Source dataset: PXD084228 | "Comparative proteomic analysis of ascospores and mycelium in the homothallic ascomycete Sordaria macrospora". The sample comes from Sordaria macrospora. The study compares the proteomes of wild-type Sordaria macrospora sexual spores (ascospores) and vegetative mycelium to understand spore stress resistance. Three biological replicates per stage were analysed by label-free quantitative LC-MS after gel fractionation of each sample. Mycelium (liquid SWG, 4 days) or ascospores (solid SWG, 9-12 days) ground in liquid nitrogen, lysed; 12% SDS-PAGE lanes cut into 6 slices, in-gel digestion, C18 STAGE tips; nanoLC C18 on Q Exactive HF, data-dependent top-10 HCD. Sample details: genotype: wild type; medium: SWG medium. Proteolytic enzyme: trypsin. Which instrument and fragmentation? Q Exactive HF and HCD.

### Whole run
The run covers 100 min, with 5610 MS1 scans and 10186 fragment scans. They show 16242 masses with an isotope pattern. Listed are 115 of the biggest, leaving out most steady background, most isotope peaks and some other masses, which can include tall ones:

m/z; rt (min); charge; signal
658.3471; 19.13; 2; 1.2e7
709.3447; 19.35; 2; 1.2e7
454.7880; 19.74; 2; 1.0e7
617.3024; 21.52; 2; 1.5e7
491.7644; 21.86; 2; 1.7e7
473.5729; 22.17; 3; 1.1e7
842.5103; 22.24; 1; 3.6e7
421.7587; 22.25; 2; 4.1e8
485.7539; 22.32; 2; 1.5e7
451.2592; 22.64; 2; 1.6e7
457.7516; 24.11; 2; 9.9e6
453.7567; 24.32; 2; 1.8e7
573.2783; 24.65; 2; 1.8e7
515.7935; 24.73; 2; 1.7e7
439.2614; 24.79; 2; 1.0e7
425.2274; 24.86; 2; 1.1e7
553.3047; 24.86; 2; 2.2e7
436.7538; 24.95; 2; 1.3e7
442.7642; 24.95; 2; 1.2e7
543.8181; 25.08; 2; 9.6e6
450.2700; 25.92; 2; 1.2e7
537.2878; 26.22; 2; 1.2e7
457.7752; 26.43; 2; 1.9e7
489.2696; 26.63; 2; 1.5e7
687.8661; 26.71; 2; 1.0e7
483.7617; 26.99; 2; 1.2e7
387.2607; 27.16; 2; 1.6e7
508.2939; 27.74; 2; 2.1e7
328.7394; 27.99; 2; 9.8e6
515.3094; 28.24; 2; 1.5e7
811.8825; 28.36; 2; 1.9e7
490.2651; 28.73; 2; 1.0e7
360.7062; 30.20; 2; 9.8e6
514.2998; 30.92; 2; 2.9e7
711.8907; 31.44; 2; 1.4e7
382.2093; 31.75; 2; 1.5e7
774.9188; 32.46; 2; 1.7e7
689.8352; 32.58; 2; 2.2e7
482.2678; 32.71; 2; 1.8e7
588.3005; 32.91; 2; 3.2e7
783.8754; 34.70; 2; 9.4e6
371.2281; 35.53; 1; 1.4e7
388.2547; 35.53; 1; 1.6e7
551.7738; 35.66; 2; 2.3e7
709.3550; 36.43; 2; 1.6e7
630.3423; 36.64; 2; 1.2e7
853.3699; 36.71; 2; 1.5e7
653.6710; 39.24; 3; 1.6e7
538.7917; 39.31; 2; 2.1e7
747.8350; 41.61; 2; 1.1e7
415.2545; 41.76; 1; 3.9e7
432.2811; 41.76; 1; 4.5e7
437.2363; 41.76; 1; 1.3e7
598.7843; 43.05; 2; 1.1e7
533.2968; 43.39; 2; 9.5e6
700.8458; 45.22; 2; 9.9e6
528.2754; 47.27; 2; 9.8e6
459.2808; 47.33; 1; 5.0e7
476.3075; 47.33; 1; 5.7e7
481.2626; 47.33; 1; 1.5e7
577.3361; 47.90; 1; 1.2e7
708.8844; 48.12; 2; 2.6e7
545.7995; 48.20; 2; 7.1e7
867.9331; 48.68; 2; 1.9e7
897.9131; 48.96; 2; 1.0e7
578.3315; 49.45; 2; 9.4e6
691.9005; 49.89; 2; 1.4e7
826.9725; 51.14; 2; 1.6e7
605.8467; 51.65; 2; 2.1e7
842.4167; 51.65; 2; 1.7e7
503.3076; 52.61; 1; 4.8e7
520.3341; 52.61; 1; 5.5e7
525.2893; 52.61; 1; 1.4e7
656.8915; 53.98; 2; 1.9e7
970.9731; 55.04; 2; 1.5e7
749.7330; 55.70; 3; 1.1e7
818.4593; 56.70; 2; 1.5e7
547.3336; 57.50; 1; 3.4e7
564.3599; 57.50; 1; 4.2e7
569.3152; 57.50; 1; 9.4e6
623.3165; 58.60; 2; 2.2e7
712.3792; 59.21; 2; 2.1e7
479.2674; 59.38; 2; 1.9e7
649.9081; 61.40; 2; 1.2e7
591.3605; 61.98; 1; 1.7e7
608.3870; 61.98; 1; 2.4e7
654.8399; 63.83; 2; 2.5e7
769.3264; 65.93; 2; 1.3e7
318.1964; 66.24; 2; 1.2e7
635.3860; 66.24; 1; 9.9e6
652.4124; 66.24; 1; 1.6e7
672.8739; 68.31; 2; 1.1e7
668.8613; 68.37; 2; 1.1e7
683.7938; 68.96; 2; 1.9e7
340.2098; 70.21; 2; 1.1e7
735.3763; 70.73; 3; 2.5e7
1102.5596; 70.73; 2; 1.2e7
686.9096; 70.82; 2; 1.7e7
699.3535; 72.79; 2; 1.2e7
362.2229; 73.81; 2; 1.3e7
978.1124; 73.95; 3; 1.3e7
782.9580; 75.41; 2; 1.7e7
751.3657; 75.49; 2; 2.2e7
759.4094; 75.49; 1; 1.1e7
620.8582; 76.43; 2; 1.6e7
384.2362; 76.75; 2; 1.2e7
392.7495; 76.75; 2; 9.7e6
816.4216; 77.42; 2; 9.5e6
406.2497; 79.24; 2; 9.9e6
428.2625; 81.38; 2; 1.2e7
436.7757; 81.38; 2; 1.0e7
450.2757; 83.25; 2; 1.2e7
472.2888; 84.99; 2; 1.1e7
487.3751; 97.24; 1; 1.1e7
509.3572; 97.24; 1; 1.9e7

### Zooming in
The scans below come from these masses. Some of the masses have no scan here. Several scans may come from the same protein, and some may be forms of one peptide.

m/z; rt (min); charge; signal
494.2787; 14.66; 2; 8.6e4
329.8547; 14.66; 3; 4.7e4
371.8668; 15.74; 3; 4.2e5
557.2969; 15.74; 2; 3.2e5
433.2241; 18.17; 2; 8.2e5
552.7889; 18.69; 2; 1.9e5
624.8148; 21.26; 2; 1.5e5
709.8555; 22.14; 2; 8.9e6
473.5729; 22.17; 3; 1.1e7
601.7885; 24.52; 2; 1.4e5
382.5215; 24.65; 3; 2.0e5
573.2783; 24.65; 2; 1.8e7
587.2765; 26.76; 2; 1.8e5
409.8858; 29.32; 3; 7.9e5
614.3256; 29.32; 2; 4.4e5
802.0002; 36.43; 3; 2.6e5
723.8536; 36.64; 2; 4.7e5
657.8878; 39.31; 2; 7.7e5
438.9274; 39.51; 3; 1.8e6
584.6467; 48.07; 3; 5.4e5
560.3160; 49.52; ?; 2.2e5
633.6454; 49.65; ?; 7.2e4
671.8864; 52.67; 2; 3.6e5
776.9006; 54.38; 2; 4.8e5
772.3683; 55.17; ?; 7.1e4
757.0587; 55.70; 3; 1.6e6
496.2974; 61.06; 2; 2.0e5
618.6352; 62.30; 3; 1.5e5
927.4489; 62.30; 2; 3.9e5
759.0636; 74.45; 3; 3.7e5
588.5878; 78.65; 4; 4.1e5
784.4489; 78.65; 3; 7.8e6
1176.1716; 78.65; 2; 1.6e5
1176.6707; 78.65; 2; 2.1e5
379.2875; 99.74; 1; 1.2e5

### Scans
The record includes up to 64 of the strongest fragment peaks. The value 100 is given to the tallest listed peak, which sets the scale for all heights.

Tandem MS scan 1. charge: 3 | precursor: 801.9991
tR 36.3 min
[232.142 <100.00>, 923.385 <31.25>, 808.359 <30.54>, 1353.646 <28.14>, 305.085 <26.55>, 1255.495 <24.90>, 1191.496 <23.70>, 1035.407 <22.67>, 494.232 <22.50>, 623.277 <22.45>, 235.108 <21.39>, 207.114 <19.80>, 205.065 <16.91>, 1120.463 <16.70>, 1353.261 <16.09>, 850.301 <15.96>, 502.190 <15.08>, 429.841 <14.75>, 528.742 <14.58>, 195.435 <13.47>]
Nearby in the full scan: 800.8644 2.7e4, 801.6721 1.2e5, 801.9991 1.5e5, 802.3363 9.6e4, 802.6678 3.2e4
Assigned peaks: y2 232.142 | y4 494.232 | y5 623.277 | y7 808.359 | y8 923.385 | y11 1255.495 | y21++ 1120.463 | b2 235.108 | b10 1035.407 | y11-CH4SO 1191.496 | a2 207.114
Leading candidate: YANDADAENAIANM(+15.99)DGQEFDGR via the M+1 peak (0.85); or anything else (0.15)
Protein: RRM domain-containing protein (SMACR_04282, A0A8S9A220)

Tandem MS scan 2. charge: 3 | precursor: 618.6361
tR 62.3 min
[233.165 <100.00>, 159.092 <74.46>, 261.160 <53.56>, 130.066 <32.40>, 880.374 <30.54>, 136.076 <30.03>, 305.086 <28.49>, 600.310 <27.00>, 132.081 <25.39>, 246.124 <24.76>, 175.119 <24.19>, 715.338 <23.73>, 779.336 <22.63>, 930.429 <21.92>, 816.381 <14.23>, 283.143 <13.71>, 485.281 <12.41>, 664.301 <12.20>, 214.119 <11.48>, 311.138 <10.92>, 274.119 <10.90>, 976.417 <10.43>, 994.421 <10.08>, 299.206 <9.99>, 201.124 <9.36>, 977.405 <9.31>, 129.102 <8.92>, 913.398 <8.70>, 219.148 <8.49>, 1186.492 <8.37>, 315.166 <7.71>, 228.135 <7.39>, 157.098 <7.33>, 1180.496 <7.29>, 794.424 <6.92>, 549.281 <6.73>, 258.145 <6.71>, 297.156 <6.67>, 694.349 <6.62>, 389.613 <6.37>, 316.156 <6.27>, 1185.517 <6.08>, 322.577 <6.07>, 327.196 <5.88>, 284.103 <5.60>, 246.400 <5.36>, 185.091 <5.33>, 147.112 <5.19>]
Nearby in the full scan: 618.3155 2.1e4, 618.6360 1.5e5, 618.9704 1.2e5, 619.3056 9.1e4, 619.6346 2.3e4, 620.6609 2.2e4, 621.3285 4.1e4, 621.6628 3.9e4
Assigned peaks: y1 175.119 | y4 549.281 | y5 664.301 | y6 779.336 | y7 880.374 | y8 994.421 | y9 1180.496 | b2 261.160 | y4-CH4SO 485.281 | y5-CH4SO 600.310 | y6-CH4SO 715.338 | y7-CH4SO 816.381 | y8-CH4SO 930.429 | y8-H2O 976.417 | y8-NH3 977.405 | a2 233.165 | int. VG-CO 129.102 | int. VG 157.098 | int. LS 201.124 | int. VGG 214.119 | int. GGL 228.135 | int. SW-CO 246.124 | int. GLS 258.145 | int. SW 274.119 | int. GGLS 315.166 | Imm-W 159.092
Leading candidate: LFVGGLSWNTDDNM(+15.99)LR (0.99)
Protein: RRM domain-containing protein (SMACR_04282, A0A8S9A220)

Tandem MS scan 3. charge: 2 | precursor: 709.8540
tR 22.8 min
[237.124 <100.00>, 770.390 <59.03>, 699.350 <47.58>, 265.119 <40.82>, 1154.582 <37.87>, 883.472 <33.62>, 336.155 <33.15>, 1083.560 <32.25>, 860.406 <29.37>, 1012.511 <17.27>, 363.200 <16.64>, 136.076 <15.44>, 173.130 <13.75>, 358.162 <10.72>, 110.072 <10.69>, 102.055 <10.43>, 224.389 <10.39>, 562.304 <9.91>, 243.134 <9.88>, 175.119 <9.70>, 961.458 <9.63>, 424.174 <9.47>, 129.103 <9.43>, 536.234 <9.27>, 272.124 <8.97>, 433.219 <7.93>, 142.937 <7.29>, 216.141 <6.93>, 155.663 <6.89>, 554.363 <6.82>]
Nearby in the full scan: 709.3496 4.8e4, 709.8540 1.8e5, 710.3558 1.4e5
Assigned peaks: y1 175.119 | y6 699.350 | y7 770.390 | y8 883.472 | y9 1012.511 | y10 1083.560 | y11 1154.582 | b2 265.119 | b3 336.155 | b5 536.234 | a2 237.124 | int. EI 243.134 | int. AAE 272.124 | Imm-E 102.055 | Imm-H 110.072 | Imm-Y 136.076
Leading candidate: TYAAEIAHNVSSR (0.99)
Protein: 60S ribosomal protein L32 (SMACR_01898, A0A8S9A0Z9)

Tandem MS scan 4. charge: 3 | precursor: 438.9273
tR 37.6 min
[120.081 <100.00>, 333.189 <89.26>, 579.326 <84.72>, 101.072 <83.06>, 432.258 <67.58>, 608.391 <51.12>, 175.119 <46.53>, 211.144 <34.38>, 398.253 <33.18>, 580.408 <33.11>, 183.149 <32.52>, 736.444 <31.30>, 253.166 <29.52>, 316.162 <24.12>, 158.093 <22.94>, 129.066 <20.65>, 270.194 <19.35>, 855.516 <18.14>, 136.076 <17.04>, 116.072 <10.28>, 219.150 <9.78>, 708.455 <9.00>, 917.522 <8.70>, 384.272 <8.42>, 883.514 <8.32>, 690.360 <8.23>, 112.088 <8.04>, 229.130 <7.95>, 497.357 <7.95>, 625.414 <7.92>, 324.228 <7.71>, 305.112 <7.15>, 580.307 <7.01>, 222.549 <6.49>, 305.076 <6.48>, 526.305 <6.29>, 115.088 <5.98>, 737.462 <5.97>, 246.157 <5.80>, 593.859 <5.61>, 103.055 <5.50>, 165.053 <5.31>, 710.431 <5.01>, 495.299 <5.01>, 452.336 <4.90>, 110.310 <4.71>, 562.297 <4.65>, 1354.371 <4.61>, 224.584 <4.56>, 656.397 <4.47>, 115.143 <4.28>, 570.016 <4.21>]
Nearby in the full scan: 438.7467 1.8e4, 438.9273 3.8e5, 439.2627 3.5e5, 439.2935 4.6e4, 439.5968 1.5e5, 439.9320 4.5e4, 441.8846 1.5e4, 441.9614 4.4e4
Assigned peaks: y1 175.119 | y2 246.157 | y3 333.189 | y4 432.258 | y5 579.326 | y8 917.522 | y10++ 593.859 | b2 129.066 | b4 398.253 | b6 608.391 | b7 736.444 | b8 883.514 | y1-NH3 158.093 | y2-NH3 229.130 | y3-NH3 316.162 | y5-NH3 562.297 | y6-NH3 690.360 | b10-H2O++ 526.305 | a2 101.072 | a7 708.455 | a8 855.516 | int. PL-CO 183.149 | int. PL 211.144 | int. LR 270.194 | Imm-R-NH3 112.088 | Imm-F 120.081
Leading candidate: GALRPLQFVSAR (0.99)
Protein: 40S ribosomal protein S7 (SMACR_06672, A0A8S8ZP33)

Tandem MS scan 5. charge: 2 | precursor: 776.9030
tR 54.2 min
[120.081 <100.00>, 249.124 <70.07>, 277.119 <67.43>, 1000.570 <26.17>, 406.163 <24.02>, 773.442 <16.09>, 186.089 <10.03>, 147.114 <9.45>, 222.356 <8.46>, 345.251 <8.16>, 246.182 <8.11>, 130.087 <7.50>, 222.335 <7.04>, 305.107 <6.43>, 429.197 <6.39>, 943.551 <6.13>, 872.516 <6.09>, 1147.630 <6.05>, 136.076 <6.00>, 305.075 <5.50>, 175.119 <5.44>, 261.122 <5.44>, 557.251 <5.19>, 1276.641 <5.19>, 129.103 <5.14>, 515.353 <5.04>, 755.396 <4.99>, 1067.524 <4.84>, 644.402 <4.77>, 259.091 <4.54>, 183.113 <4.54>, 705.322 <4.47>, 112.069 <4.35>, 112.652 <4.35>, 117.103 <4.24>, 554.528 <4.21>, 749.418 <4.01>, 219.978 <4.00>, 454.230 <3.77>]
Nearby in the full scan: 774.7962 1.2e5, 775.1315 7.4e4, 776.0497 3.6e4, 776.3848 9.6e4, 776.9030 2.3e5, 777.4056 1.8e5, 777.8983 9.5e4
Assigned peaks: y1 147.114 | y2 246.182 | y3 345.251 | y5 515.353 | y6 644.402 | y7 773.442 | y8 872.516 | y9 943.551 | y10 1000.570 | y11 1147.630 | b2 277.119 | b3 406.163 | y1-H2O 129.103 | y1-NH3 130.087 | a2 249.124 | int. AVEE 429.197 | Imm-F 120.081
Leading candidate: FEEFGAVEEAVVVK (0.99)
Protein: RRM domain-containing protein (SMACR_04282, A0A8S9A220)

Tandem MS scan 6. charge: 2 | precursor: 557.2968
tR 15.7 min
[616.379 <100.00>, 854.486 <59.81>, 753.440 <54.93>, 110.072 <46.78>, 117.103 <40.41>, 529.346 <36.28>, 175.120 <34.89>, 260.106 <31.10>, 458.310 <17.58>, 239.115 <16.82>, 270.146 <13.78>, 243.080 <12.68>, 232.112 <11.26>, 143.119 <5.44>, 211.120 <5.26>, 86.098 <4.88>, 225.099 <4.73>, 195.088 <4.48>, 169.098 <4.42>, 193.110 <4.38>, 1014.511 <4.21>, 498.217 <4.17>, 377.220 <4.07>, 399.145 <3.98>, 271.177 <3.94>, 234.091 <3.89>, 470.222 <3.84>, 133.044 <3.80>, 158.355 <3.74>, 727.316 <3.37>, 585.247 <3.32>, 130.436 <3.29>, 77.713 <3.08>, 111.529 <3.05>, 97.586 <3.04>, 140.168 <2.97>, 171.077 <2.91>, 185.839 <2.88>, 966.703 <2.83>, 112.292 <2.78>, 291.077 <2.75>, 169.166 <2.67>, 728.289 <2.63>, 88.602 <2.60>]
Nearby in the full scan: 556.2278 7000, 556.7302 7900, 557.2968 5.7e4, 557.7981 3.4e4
Assigned peaks: y1 175.120 | y4 458.310 | y5 529.346 | y6 616.379 | y7 753.440 | y7++ 377.220 | y8 854.486 | y9 1014.511 | b2 260.106 | b4 498.217 | b5 585.247 | y2-NH3 271.177 | a2 232.112 | a4 470.222 | int. TH-CO 211.120 | int. HS 225.099 | int. TH 239.115 | int. C(+57.02)TH 399.145 | Imm-L/I 86.098 | Imm-H 110.072 | Imm-C(cam) 133.044
Leading candidate: VC(+57.02)THSAGLIR (0.99)
Protein: 40S ribosomal protein S29 (SMACR_12701, A0A8S8ZWV9)

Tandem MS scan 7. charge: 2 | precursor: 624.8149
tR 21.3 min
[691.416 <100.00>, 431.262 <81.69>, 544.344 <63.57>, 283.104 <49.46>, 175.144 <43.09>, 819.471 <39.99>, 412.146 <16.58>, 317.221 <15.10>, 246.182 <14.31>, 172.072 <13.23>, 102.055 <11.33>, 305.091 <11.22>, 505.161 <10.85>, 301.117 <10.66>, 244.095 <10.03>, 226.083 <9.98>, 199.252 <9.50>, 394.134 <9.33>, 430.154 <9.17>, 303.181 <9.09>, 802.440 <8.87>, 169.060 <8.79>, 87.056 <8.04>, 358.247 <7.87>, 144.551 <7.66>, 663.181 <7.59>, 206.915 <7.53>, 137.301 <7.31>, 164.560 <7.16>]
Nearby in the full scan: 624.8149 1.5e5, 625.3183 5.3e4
Assigned peaks: nothing assigned
Leading candidate: unassigned

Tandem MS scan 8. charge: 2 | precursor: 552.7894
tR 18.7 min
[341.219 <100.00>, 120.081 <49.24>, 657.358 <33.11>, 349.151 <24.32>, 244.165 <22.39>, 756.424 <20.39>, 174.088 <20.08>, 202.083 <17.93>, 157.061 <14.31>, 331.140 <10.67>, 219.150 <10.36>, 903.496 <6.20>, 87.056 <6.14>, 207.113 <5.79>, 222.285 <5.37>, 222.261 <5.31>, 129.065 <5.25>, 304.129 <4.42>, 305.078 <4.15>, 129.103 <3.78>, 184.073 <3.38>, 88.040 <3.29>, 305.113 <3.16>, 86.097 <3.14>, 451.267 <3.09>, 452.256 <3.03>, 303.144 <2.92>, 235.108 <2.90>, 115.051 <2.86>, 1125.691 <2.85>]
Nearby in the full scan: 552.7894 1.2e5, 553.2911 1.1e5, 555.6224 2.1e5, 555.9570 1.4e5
Assigned peaks: y2 244.165 | y3 341.219 | y6 657.358 | y7 756.424 | y8 903.496 | y8++ 452.256 | b2 202.083 | b3 349.151 | y1-H2O 129.103 | y4-H2O 451.267 | b2-H2O 184.073 | b3-H2O 331.140 | a1 87.056 | a2 174.088 | int. SF-CO 207.113 | int. SF 235.108 | Imm-F 120.081
Leading candidate: NSFVSTQPPK (0.99)
Protein: Vacuolar aminopeptidase 1 (SMACR_04402, A0A8S8ZKZ4)

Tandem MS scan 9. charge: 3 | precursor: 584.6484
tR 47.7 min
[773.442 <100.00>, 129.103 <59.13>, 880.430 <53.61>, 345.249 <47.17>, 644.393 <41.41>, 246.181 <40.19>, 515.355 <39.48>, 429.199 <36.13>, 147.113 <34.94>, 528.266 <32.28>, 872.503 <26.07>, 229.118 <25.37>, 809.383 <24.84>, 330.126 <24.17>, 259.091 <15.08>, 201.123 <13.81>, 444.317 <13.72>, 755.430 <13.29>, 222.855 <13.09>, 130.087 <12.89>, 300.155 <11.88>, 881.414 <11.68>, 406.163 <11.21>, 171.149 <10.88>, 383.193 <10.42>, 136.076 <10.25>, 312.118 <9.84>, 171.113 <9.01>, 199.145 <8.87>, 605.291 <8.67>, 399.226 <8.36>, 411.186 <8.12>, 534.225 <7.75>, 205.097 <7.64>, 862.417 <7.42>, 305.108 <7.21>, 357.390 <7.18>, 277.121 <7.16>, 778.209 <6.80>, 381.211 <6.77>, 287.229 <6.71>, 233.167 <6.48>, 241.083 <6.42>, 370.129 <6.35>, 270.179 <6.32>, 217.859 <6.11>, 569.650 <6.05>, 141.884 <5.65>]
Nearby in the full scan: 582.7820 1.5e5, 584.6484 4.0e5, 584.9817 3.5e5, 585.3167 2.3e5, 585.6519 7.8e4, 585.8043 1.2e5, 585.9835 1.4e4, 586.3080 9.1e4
Compared with scan 5, this peptide measures about 199.13 Da heavier. The peaks in common include scan 5's y1, y2, y3, y5, y6, y7 and y8. Shifted by that mass: that scan's b3 to 605.291 (b5 here).
Assigned peaks: y1 147.113 | y2 246.181 | y3 345.249 | y4 444.317 | y5 515.355 | y6 644.393 | y7 773.442 | y8 872.503 | b5 605.291 | b7 809.383 | y1-H2O 129.103 | y1-NH3 130.087 | y7-H2O 755.430 | b8-H2O 862.417 | int. AV 171.113 | int. VV-CO 171.149 | int. VV 199.145 | int. VE-CO 201.123 | int. FG 205.097 | int. VE 229.118 | int. EE-H2O 241.083 | int. EE 259.091 | int. AVV 270.179 | int. AVE 300.155 | int. EAVV 399.226 | int. FEE 406.163 | int. AVEE 429.199
Leading candidate: AKFEEFGAVEEAVVVK (0.99)
Protein: RRM domain-containing protein (SMACR_04282, A0A8S9A220)

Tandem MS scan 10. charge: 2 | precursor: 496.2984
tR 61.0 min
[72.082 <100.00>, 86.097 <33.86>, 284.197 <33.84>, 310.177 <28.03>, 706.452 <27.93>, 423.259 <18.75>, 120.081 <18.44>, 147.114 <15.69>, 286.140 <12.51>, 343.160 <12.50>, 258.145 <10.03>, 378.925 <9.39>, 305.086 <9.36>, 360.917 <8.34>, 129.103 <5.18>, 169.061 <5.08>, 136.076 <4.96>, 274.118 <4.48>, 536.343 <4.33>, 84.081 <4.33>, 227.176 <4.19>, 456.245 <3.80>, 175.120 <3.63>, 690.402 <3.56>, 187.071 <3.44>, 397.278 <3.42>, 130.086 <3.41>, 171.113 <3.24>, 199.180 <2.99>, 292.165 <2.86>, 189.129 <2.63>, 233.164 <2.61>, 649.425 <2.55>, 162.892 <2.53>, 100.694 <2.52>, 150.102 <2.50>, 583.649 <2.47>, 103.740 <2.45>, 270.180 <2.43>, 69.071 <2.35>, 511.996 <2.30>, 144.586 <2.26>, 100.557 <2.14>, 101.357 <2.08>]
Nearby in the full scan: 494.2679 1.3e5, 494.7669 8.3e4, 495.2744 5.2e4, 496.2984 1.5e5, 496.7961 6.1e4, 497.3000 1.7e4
Assigned peaks: y1 147.114 | y2 310.177 | y3 423.259 | y4 536.343 | y5 649.425 | y6 706.452 | b2 187.071 | b3 286.140 | b4 343.160 | b5 456.245 | y1-H2O 129.103 | y1-NH3 130.086 | y2-H2O 292.165 | b2-H2O 169.061 | a3 258.145 | int. AV 171.113 | int. II-CO 199.180 | int. II 227.176 | int. VGI 270.180 | int. GII 284.197 | int. GIII 397.278 | Imm-V 72.082 | Imm-K-NH3 84.081 | Imm-L/I 86.097 | Imm-Y 136.076
Leading candidate: (+27.99)-SAVGIIIYK (0.90)
Protein: Uncharacterized protein (SMACR_05393, A0A8S8ZQY0)

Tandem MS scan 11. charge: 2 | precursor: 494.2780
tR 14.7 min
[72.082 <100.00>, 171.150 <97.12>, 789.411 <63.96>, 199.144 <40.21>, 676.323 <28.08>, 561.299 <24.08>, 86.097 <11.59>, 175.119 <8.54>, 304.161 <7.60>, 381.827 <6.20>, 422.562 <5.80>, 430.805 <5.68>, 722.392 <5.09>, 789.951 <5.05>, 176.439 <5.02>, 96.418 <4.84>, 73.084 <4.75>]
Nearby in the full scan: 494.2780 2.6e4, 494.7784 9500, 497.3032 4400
Assigned peaks: y1 175.119 | y2 304.161 | y4 561.299 | y5 676.323 | y6 789.411 | b2 199.144 | a2 171.150 | Imm-V 72.082 | Imm-L/I 86.097 | Imm-V isotope 73.084
Leading candidate: VVLDEKER (0.99)
Protein: 40S ribosomal protein S7 (SMACR_06672, A0A8S8ZP33)

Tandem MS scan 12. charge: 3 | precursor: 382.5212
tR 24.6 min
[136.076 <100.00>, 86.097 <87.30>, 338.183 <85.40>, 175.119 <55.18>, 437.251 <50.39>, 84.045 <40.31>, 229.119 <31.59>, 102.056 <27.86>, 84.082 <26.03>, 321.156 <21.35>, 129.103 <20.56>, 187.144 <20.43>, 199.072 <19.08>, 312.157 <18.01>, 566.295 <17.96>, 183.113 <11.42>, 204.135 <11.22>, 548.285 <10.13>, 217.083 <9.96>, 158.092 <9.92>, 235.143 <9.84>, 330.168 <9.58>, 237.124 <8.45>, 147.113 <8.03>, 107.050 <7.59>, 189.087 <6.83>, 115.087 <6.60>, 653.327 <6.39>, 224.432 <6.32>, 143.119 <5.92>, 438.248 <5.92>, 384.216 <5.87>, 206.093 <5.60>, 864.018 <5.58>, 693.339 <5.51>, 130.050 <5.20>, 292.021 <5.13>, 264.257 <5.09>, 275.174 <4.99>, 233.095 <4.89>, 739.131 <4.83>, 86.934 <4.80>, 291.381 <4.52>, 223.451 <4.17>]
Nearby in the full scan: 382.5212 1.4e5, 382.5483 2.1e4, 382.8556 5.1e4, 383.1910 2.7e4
Assigned peaks: y1 175.119 | y2 338.183 | y3 437.251 | y4 566.295 | y5 653.327 | b2 229.119 | b3 330.168 | y1-NH3 158.092 | y2-NH3 321.156 | y4-H2O 548.285 | b3-H2O 312.157 | int. DT-CO 189.087 | int. DT-H2O 199.072 | int. DT 217.083 | Imm-E-H2O 84.045 | Imm-L/I 86.097 | Imm-E 102.056 | Imm-Y 136.076
Leading candidate: LDTYSEVYR (0.99)
Protein: 40S ribosomal protein S7 (SMACR_06672, A0A8S8ZP33)

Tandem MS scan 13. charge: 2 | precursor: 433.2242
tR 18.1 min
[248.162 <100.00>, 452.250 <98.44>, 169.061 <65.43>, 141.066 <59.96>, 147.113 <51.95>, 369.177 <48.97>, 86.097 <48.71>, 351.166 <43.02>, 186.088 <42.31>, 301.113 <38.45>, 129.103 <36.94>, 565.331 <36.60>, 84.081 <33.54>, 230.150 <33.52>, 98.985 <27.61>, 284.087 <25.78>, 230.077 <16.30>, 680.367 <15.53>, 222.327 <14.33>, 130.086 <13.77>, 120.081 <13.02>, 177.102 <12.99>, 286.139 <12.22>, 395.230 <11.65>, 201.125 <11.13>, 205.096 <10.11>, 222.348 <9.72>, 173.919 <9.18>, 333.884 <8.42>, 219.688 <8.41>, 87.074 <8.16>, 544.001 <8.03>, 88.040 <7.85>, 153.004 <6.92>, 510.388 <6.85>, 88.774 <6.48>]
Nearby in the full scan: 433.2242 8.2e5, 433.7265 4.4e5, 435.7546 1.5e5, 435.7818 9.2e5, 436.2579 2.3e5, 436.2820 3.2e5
Assigned peaks: y1 147.113 | y2 248.162 | y3 395.230 | y4 452.250 | y5 565.331 | y6 680.367 | b2 186.088 | b3 301.113 | y1-H2O 129.103 | y1-NH3 130.086 | y2-H2O 230.150 | b2-NH3 169.061 | b3-NH3 284.087 | int. GF-CO 177.102 | int. GF 205.096 | int. ND 230.077 | int. DIG 286.139 | Imm-K-NH3 84.081 | Imm-L/I 86.097 | Imm-D 88.040 | Imm-F 120.081
Leading candidate: ANDIGFTK (0.99)
Protein: 40S ribosomal protein S29 (SMACR_12701, A0A8S8ZWV9)

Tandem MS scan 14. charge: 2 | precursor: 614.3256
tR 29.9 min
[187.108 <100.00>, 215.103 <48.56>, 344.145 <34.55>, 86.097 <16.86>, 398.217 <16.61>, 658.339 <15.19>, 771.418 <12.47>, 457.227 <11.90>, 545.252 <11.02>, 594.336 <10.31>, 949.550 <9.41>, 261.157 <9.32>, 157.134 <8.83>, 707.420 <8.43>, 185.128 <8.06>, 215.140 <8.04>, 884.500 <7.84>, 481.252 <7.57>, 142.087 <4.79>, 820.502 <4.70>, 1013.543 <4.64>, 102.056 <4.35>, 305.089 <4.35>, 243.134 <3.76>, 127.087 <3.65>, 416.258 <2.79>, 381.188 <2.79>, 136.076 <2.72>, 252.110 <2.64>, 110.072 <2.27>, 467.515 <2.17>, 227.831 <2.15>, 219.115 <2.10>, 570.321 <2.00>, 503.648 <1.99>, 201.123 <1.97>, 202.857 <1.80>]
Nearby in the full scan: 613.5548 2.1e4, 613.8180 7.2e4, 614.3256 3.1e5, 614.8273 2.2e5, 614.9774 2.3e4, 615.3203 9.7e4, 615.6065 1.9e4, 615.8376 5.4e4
Assigned peaks: y2 261.157 | y3 398.217 | y4 545.252 | y5 658.339 | y6 771.418 | y7 884.500 | y8 1013.543 | b2 215.103 | b3 344.145 | b4 457.227 | b5 570.321 | y3-NH3 381.188 | y4-CH4SO 481.252 | y5-CH4SO 594.336 | y6-CH4SO 707.420 | y7-CH4SO 820.502 | y8-CH4SO 949.550 | a2 187.108 | int. EL-CO 215.140 | int. EL 243.134 | int. HN 252.110 | Imm-L/I 86.097 | Imm-E 102.056 | Imm-H 110.072
Leading candidate: DVELLLM(+15.99)HNK (0.99)
Protein: 60S ribosomal protein L32 (SMACR_01898, A0A8S9A0Z9)

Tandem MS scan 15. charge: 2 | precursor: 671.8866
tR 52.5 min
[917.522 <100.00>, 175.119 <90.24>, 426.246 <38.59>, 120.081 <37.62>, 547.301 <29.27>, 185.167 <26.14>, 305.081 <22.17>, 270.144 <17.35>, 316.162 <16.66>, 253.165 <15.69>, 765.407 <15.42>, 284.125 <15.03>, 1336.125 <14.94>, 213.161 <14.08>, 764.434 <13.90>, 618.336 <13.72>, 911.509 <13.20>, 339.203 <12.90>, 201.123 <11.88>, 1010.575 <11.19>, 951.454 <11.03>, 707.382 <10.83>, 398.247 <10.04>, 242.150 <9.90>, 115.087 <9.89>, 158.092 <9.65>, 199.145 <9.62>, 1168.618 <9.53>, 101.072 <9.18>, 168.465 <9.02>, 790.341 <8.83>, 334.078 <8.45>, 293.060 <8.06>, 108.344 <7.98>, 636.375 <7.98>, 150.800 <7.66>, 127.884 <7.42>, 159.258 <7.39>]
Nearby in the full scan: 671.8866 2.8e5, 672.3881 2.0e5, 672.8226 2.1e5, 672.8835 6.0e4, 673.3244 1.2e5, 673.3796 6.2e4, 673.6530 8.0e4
Relative to scan 4, this peptide measures about 28.00 Da heavier. Recurring here: that scan's y1 and y8. Shifted by that mass: that scan's b4 to 426.246, b6 to 636.375, b7 to 764.434, b8 to 911.509.
Assigned peaks: y1 175.119 | y6 707.382 | y8 917.522 | b3 270.144 | b4 426.246 | b6 636.375 | b7 764.434 | b8 911.509 | b9 1010.575 | y1-NH3 158.092 | y3-NH3 316.162 | a3 242.150 | a4 398.247 | int. PLQ 339.203 | Imm-Q 101.072 | Imm-F 120.081
Leading candidate: (+27.99)-GALRPLQFVSAR (0.85); or anything else (0.15)
Protein: 40S ribosomal protein S7 (SMACR_06672, A0A8S8ZP33)

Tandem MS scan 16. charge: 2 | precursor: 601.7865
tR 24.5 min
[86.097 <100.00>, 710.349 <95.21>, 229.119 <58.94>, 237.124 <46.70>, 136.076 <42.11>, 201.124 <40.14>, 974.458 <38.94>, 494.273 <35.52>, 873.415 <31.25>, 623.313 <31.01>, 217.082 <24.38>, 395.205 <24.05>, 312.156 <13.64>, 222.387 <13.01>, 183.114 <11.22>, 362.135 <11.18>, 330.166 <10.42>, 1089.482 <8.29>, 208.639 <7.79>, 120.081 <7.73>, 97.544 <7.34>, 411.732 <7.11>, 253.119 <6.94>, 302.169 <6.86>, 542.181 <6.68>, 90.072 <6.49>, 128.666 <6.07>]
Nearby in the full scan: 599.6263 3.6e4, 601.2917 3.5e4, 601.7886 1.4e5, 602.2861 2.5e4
Assigned peaks: nothing assigned
Leading candidate: none found

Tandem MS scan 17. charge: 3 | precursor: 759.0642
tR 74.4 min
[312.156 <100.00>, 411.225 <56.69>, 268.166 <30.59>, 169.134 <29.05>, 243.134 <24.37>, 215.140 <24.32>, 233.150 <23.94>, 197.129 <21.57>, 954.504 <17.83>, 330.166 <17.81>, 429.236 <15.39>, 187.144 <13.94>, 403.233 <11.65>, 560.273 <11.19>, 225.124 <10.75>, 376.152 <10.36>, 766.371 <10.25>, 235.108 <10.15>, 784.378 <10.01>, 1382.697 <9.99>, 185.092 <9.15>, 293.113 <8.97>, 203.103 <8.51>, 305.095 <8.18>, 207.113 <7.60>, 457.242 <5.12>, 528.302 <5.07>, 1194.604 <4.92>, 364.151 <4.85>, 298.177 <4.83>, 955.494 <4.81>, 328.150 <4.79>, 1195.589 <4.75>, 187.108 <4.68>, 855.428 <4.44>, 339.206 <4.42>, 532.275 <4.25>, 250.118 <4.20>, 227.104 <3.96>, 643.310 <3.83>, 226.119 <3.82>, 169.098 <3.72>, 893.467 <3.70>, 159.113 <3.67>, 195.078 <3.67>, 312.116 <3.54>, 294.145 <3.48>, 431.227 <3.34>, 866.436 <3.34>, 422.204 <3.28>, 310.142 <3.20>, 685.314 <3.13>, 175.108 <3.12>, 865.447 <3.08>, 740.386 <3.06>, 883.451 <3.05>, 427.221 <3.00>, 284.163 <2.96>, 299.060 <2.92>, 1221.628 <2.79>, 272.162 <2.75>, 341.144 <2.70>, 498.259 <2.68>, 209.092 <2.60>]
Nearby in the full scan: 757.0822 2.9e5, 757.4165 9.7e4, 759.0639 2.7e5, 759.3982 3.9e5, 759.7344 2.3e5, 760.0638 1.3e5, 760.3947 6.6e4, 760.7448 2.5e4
Assigned peaks: y2 233.150 | y8 893.467 | b2 243.134 | b3 330.166 | b4 429.236 | b5 528.302 | b14++ 740.386 | y16-H2O++ 865.447 | b2-H2O 225.124 | b3-H2O 312.156 | b4-H2O 411.225 | b11-H2O 1194.604 | b11-NH3 1195.589 | a2 215.140 | int. SV-CO 159.113 | int. AP 169.098 | int. PV-CO 169.134 | int. TT-CO 175.108 | int. TT-H2O 185.092 | int. SV 187.108 | int. PV 197.129 | int. TT 203.103 | int. AY-CO 207.113 | int. PE-H2O 209.092 | int. PE 227.104 | int. AY 235.108 | int. VAP 268.166 | int. TVA 272.162 | int. YE 293.113 | int. PET-H2O 310.142 | int. PET 328.150 | int. AYE 364.151 | int. PETV 427.221 | int. PVAY 431.227 | int. VDNK 457.242 | int. PETVA 498.259 | int. PVAYE 560.273
Leading candidate: (+27.99)-TISVVDNKPETVAPVAYETTI (0.40); or anything else (0.60)
Protein: Uncharacterized protein (SMACR_05393, A0A8S8ZQY0), if the peptide is right

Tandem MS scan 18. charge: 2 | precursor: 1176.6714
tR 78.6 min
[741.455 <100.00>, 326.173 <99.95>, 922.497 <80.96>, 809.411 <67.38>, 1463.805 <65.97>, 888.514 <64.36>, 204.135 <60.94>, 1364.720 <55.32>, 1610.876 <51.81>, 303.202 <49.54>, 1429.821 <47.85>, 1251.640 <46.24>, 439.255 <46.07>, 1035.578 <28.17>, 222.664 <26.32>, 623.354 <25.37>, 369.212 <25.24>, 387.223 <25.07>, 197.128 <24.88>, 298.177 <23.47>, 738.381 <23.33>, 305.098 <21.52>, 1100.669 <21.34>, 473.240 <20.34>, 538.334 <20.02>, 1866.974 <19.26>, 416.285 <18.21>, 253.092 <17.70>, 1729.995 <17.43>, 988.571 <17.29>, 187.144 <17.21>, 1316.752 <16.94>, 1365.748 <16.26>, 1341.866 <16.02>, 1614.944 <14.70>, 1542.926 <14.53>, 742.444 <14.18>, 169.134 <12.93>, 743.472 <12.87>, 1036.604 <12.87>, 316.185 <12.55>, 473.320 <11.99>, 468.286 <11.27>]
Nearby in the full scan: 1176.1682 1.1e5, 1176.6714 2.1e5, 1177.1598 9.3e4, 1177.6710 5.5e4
Assigned peaks: y2 204.135 | y3 303.202 | y4 416.285 | y7 741.455 | y8 888.514 | y10 1100.669 | y12 1316.752 | y13 1429.821 | y14 1542.926 | b3 316.185 | b4 387.223 | b6 623.354 | b7 738.381 | b8 809.411 | b9 922.497 | b10 1035.578 | b12 1251.640 | b13 1364.720 | b14 1463.805 | b15 1610.876 | b2-H2O 197.128 | b3-H2O 298.177 | b4-H2O 369.212 | b5-H2O 468.286 | a2 187.144 | int. HD 253.092 | int. PVE 326.173 | int. PVEI 439.255 | int. FPVE 473.240
Leading candidate: TLTAVHDAILTDLVFPVEIVGK via the M+1 peak (0.99)
Protein: 40S ribosomal protein S7 (SMACR_06672, A0A8S8ZP33)

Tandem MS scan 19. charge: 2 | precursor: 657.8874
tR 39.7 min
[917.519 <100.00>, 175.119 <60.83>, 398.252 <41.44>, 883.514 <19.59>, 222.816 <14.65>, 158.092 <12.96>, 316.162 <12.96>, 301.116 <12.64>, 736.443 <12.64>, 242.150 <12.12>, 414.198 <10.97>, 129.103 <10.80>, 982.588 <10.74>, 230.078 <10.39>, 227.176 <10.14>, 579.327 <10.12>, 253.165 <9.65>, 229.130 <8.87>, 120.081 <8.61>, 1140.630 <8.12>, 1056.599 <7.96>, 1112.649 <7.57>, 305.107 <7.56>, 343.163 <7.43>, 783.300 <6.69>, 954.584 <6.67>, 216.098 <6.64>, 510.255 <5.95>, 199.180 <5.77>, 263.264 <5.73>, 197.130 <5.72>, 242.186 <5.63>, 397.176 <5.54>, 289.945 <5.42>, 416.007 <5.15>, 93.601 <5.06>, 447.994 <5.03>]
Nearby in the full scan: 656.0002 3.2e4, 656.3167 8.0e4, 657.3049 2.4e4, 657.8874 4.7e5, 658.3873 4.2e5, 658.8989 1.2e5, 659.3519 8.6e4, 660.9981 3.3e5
The same neutral mass as scan 4, in a different charge state, but 2 min later. The peaks in common include that scan's b4, b7, b8, y1, y5 and y8.
Assigned peaks: y1 175.119 | y5 579.327 | y8 917.519 | b3 242.150 | b4 398.252 | b7 736.443 | b8 883.514 | b9 982.588 | b11 1140.630 | y1-NH3 158.092 | y2-NH3 229.130 | y3-NH3 316.162 | y9-NH3 1056.599 | a9 954.584 | a11 1112.649 | Imm-F 120.081
Leading candidate: GALRPLQFVSAR (0.99)
Protein: 40S ribosomal protein S7 (SMACR_06672, A0A8S8ZP33)

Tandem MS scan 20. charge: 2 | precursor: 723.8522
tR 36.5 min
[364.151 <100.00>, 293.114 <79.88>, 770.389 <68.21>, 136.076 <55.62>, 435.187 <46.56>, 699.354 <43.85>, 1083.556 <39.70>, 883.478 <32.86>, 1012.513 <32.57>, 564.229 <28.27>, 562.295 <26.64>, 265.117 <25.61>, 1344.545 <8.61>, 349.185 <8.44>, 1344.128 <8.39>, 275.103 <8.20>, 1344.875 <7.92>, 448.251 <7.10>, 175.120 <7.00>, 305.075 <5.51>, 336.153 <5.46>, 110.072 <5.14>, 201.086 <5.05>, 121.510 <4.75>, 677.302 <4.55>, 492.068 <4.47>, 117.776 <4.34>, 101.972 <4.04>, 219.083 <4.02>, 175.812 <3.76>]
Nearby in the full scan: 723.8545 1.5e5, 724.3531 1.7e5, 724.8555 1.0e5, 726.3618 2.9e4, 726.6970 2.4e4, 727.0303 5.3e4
Relative to scan 3, the neutral mass is about 28.00 Da heavier. Recurring here: scan 3's y1, y6, y7, y8, y9 and y10. Moved by the same mass: that scan's b2 to 293.114, b3 to 364.151, b5 to 564.229.
Assigned peaks: y1 175.120 | y3 349.185 | y4 448.251 | y5 562.295 | y6 699.354 | y7 770.389 | y8 883.478 | y9 1012.513 | y10 1083.556 | b2 293.114 | b3 364.151 | b4 435.187 | b5 564.229 | b2-H2O 275.103 | a2 265.117 | a3 336.153 | int. AE 201.086 | Imm-H 110.072 | Imm-Y 136.076
Leading candidate: (+27.99)-TYAAEIAHNVSSR (0.90)
Protein: 60S ribosomal protein L32 (SMACR_01898, A0A8S9A0Z9)

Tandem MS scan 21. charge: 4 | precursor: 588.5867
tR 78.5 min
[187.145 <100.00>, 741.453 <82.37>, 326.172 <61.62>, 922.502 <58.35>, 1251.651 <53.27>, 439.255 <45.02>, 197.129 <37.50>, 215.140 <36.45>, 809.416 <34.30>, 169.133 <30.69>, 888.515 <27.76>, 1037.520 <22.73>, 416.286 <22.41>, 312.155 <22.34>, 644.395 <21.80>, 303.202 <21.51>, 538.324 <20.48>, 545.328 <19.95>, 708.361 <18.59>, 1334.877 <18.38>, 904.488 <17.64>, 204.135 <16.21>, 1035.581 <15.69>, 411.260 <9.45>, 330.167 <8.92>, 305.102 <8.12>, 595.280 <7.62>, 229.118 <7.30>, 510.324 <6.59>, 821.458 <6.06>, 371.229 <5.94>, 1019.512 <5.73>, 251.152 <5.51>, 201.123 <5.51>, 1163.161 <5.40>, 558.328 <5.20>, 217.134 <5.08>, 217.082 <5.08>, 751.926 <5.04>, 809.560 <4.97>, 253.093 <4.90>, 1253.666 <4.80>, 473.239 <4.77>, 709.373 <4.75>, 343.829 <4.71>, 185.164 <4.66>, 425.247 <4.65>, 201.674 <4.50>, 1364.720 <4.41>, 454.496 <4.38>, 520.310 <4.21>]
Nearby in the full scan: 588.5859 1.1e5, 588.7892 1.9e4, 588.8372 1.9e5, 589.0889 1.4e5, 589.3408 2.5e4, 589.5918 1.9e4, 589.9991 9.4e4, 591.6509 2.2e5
Assigned peaks: y2 204.135 | y3 303.202 | y4 416.286 | y5 545.328 | y6 644.395 | y7 741.453 | y7++ 371.229 | y8 888.515 | b2 215.140 | b8 809.416 | b9 922.502 | b10 1035.581 | b12 1251.651 | b13 1364.720 | b2-H2O 197.129 | b9-H2O 904.488 | a2 187.145 | int. DL-CO 201.123 | int. TD 217.082 | int. DL 229.118 | int. HD 253.093 | int. LTD-H2O 312.155 | int. PVE 326.172 | int. LTD 330.167 | int. PVEI 439.255 | int. FPVE 473.239 | int. PVEIV 538.324
Leading candidate: TLTAVHDAILTDLVFPVEIVGK (0.99)
Protein: 40S ribosomal protein S7 (SMACR_06672, A0A8S8ZP33)

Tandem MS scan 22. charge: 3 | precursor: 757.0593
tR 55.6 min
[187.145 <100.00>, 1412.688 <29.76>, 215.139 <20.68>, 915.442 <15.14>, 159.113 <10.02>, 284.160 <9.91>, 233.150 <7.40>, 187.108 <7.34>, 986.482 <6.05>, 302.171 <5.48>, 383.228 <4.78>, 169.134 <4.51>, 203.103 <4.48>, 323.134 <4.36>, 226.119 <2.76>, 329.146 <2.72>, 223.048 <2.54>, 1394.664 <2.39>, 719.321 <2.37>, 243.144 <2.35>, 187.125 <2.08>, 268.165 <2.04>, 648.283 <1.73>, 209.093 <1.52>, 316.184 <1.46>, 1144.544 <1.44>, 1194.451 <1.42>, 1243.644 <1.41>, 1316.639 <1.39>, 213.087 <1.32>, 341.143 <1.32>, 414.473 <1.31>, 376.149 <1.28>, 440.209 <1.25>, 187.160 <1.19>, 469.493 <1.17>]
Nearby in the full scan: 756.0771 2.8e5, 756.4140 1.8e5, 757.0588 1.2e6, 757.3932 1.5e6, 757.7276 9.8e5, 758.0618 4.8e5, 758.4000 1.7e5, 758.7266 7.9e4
Assigned peaks: y2 233.150 | y5 648.283 | y6 719.321 | y8 915.442 | y9 986.482 | y13 1412.688 | b2 215.139 | b3 302.171 | y3-H2O 316.184 | y13-H2O 1394.664 | b3-H2O 284.160 | b4-H2O 383.228 | a2 187.145 | int. SV-CO 159.113 | int. SV 187.108 | int. TT 203.103 | int. NK 243.144 | int. VAP 268.165 | int. VDN 329.146
Leading candidate: TISVVDNKPETVAPVAYETTI with a sodium ion in place of a proton (+21.982 Da); the site is not settled (0.40); or anything else (0.60)
Protein: Uncharacterized protein (SMACR_05393, A0A8S8ZQY0), if the peptide is right

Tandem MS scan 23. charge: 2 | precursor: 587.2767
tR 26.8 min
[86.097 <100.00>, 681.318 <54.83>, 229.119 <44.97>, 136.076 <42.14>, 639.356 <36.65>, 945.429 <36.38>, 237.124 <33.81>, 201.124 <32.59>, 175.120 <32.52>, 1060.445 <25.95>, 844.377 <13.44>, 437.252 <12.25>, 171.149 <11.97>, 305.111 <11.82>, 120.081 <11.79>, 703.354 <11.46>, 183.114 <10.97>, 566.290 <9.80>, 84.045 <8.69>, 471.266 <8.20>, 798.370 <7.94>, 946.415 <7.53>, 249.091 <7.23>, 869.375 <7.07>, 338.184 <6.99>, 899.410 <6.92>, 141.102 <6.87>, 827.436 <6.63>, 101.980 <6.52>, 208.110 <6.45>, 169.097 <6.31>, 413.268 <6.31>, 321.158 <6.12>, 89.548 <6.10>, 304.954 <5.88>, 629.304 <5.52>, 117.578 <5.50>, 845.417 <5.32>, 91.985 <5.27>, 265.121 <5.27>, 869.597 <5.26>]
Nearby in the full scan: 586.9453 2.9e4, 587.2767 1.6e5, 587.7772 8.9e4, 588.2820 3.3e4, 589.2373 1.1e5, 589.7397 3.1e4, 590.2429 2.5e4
Against scan 12, this peptide measures about 28.00 Da heavier. Recurring here: scan 12's b2, y1, y2, y3 and y4. Shifted by that mass: that scan's y5 to 681.318.
Assigned peaks: y1 175.120 | y2 338.184 | y3 437.252 | y4 566.290 | y5 681.318 | y6 844.377 | y7 945.429 | y8 1060.445 | b2 229.119 | y2-NH3 321.158 | a2 201.124 | Imm-E-H2O 84.045 | Imm-L/I 86.097 | Imm-Y 136.076
Leading candidate: LDTYS(+27.99)EVYR (0.90)
Protein: 40S ribosomal protein S7 (SMACR_06672, A0A8S8ZP33)

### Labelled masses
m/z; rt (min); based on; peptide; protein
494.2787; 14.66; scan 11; VVLDEKER; 40S ribosomal protein S7 (A0A8S8ZP33)
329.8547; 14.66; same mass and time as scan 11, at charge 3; VVLDEKER; 40S ribosomal protein S7 (A0A8S8ZP33)
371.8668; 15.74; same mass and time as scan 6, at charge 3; VC(+57.02)THSAGLIR; 40S ribosomal protein S29 (A0A8S8ZWV9)
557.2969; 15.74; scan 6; VC(+57.02)THSAGLIR; 40S ribosomal protein S29 (A0A8S8ZWV9)
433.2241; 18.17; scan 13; ANDIGFTK; 40S ribosomal protein S29 (A0A8S8ZWV9)
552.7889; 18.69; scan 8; NSFVSTQPPK; Vacuolar aminopeptidase 1 (A0A8S8ZKZ4)
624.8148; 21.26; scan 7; unassigned; -
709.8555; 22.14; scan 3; TYAAEIAHNVSSR; 60S ribosomal protein L32 (A0A8S9A0Z9)
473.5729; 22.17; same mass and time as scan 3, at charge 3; TYAAEIAHNVSSR; 60S ribosomal protein L32 (A0A8S9A0Z9)
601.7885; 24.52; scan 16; unassigned; -
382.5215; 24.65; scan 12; LDTYSEVYR; 40S ribosomal protein S7 (A0A8S8ZP33)
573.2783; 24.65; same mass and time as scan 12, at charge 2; LDTYSEVYR; 40S ribosomal protein S7 (A0A8S8ZP33)
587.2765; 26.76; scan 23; LDTYS(+27.99)EVYR; 40S ribosomal protein S7 (A0A8S8ZP33)
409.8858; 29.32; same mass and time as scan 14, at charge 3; DVELLLM(+15.99)HNK; 60S ribosomal protein L32 (A0A8S9A0Z9)
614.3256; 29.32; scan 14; DVELLLM(+15.99)HNK; 60S ribosomal protein L32 (A0A8S9A0Z9)
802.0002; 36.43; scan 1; YANDADAENAIANM(+15.99)DGQEFDGR via the M+1 peak; RRM domain-containing protein (A0A8S9A220)
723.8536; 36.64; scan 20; (+27.99)-TYAAEIAHNVSSR; 60S ribosomal protein L32 (A0A8S9A0Z9)
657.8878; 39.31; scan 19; GALRPLQFVSAR; 40S ribosomal protein S7 (A0A8S8ZP33)
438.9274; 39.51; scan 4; GALRPLQFVSAR; 40S ribosomal protein S7 (A0A8S8ZP33)
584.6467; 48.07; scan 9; AKFEEFGAVEEAVVVK; RRM domain-containing protein (A0A8S9A220)
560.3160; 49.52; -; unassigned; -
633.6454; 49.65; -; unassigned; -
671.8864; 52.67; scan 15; (+27.99)-GALRPLQFVSAR; 40S ribosomal protein S7 (A0A8S8ZP33)
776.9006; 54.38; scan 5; FEEFGAVEEAVVVK; RRM domain-containing protein (A0A8S9A220)
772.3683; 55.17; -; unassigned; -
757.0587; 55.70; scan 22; TISVVDNKPETVAPVAYETTI with a sodium ion in place of a proton (+21.982 Da); the site is not settled (only a guess); Uncharacterized protein (A0A8S8ZQY0), if the peptide is right
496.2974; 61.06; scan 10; (+27.99)-SAVGIIIYK; Uncharacterized protein (A0A8S8ZQY0)
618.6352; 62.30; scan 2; LFVGGLSWNTDDNM(+15.99)LR; RRM domain-containing protein (A0A8S9A220)
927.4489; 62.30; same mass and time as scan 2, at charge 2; LFVGGLSWNTDDNM(+15.99)LR; RRM domain-containing protein (A0A8S9A220)
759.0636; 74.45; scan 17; (+27.99)-TISVVDNKPETVAPVAYETTI (only a guess); Uncharacterized protein (A0A8S8ZQY0), if the peptide is right
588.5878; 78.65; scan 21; TLTAVHDAILTDLVFPVEIVGK; 40S ribosomal protein S7 (A0A8S8ZP33)
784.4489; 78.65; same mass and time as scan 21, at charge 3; TLTAVHDAILTDLVFPVEIVGK; 40S ribosomal protein S7 (A0A8S8ZP33)
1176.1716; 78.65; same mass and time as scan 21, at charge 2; TLTAVHDAILTDLVFPVEIVGK; 40S ribosomal protein S7 (A0A8S8ZP33)
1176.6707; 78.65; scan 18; TLTAVHDAILTDLVFPVEIVGK via the M+1 peak; 40S ribosomal protein S7 (A0A8S8ZP33)
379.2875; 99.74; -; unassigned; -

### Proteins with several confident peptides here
- Scans 1, 2, 5 and 9: 4 peptides of RRM domain-containing protein (SMACR_04282, A0A8S9A220). These scans cover residues 4-35 and 50-71 of its 181 residues.
- Scans 3, 14 and 20: 2 peptides of 60S ribosomal protein L32 (SMACR_01898, A0A8S9A0Z9). These scans cover residues 82-104 of its 131 residues.
- Scans 4, 11, 12, 15, 18, 19, 21 and 23: 4 peptides of 40S ribosomal protein S7 (SMACR_06672, A0A8S8ZP33). These scans cover residues 42-53, 127-148, 162-169 and 176-184 of its 202 residues.
- Scans 6 and 13: 2 peptides of 40S ribosomal protein S29 (SMACR_12701, A0A8S8ZWV9). These scans cover residues 23-32 and 47-54 of its 126 residues.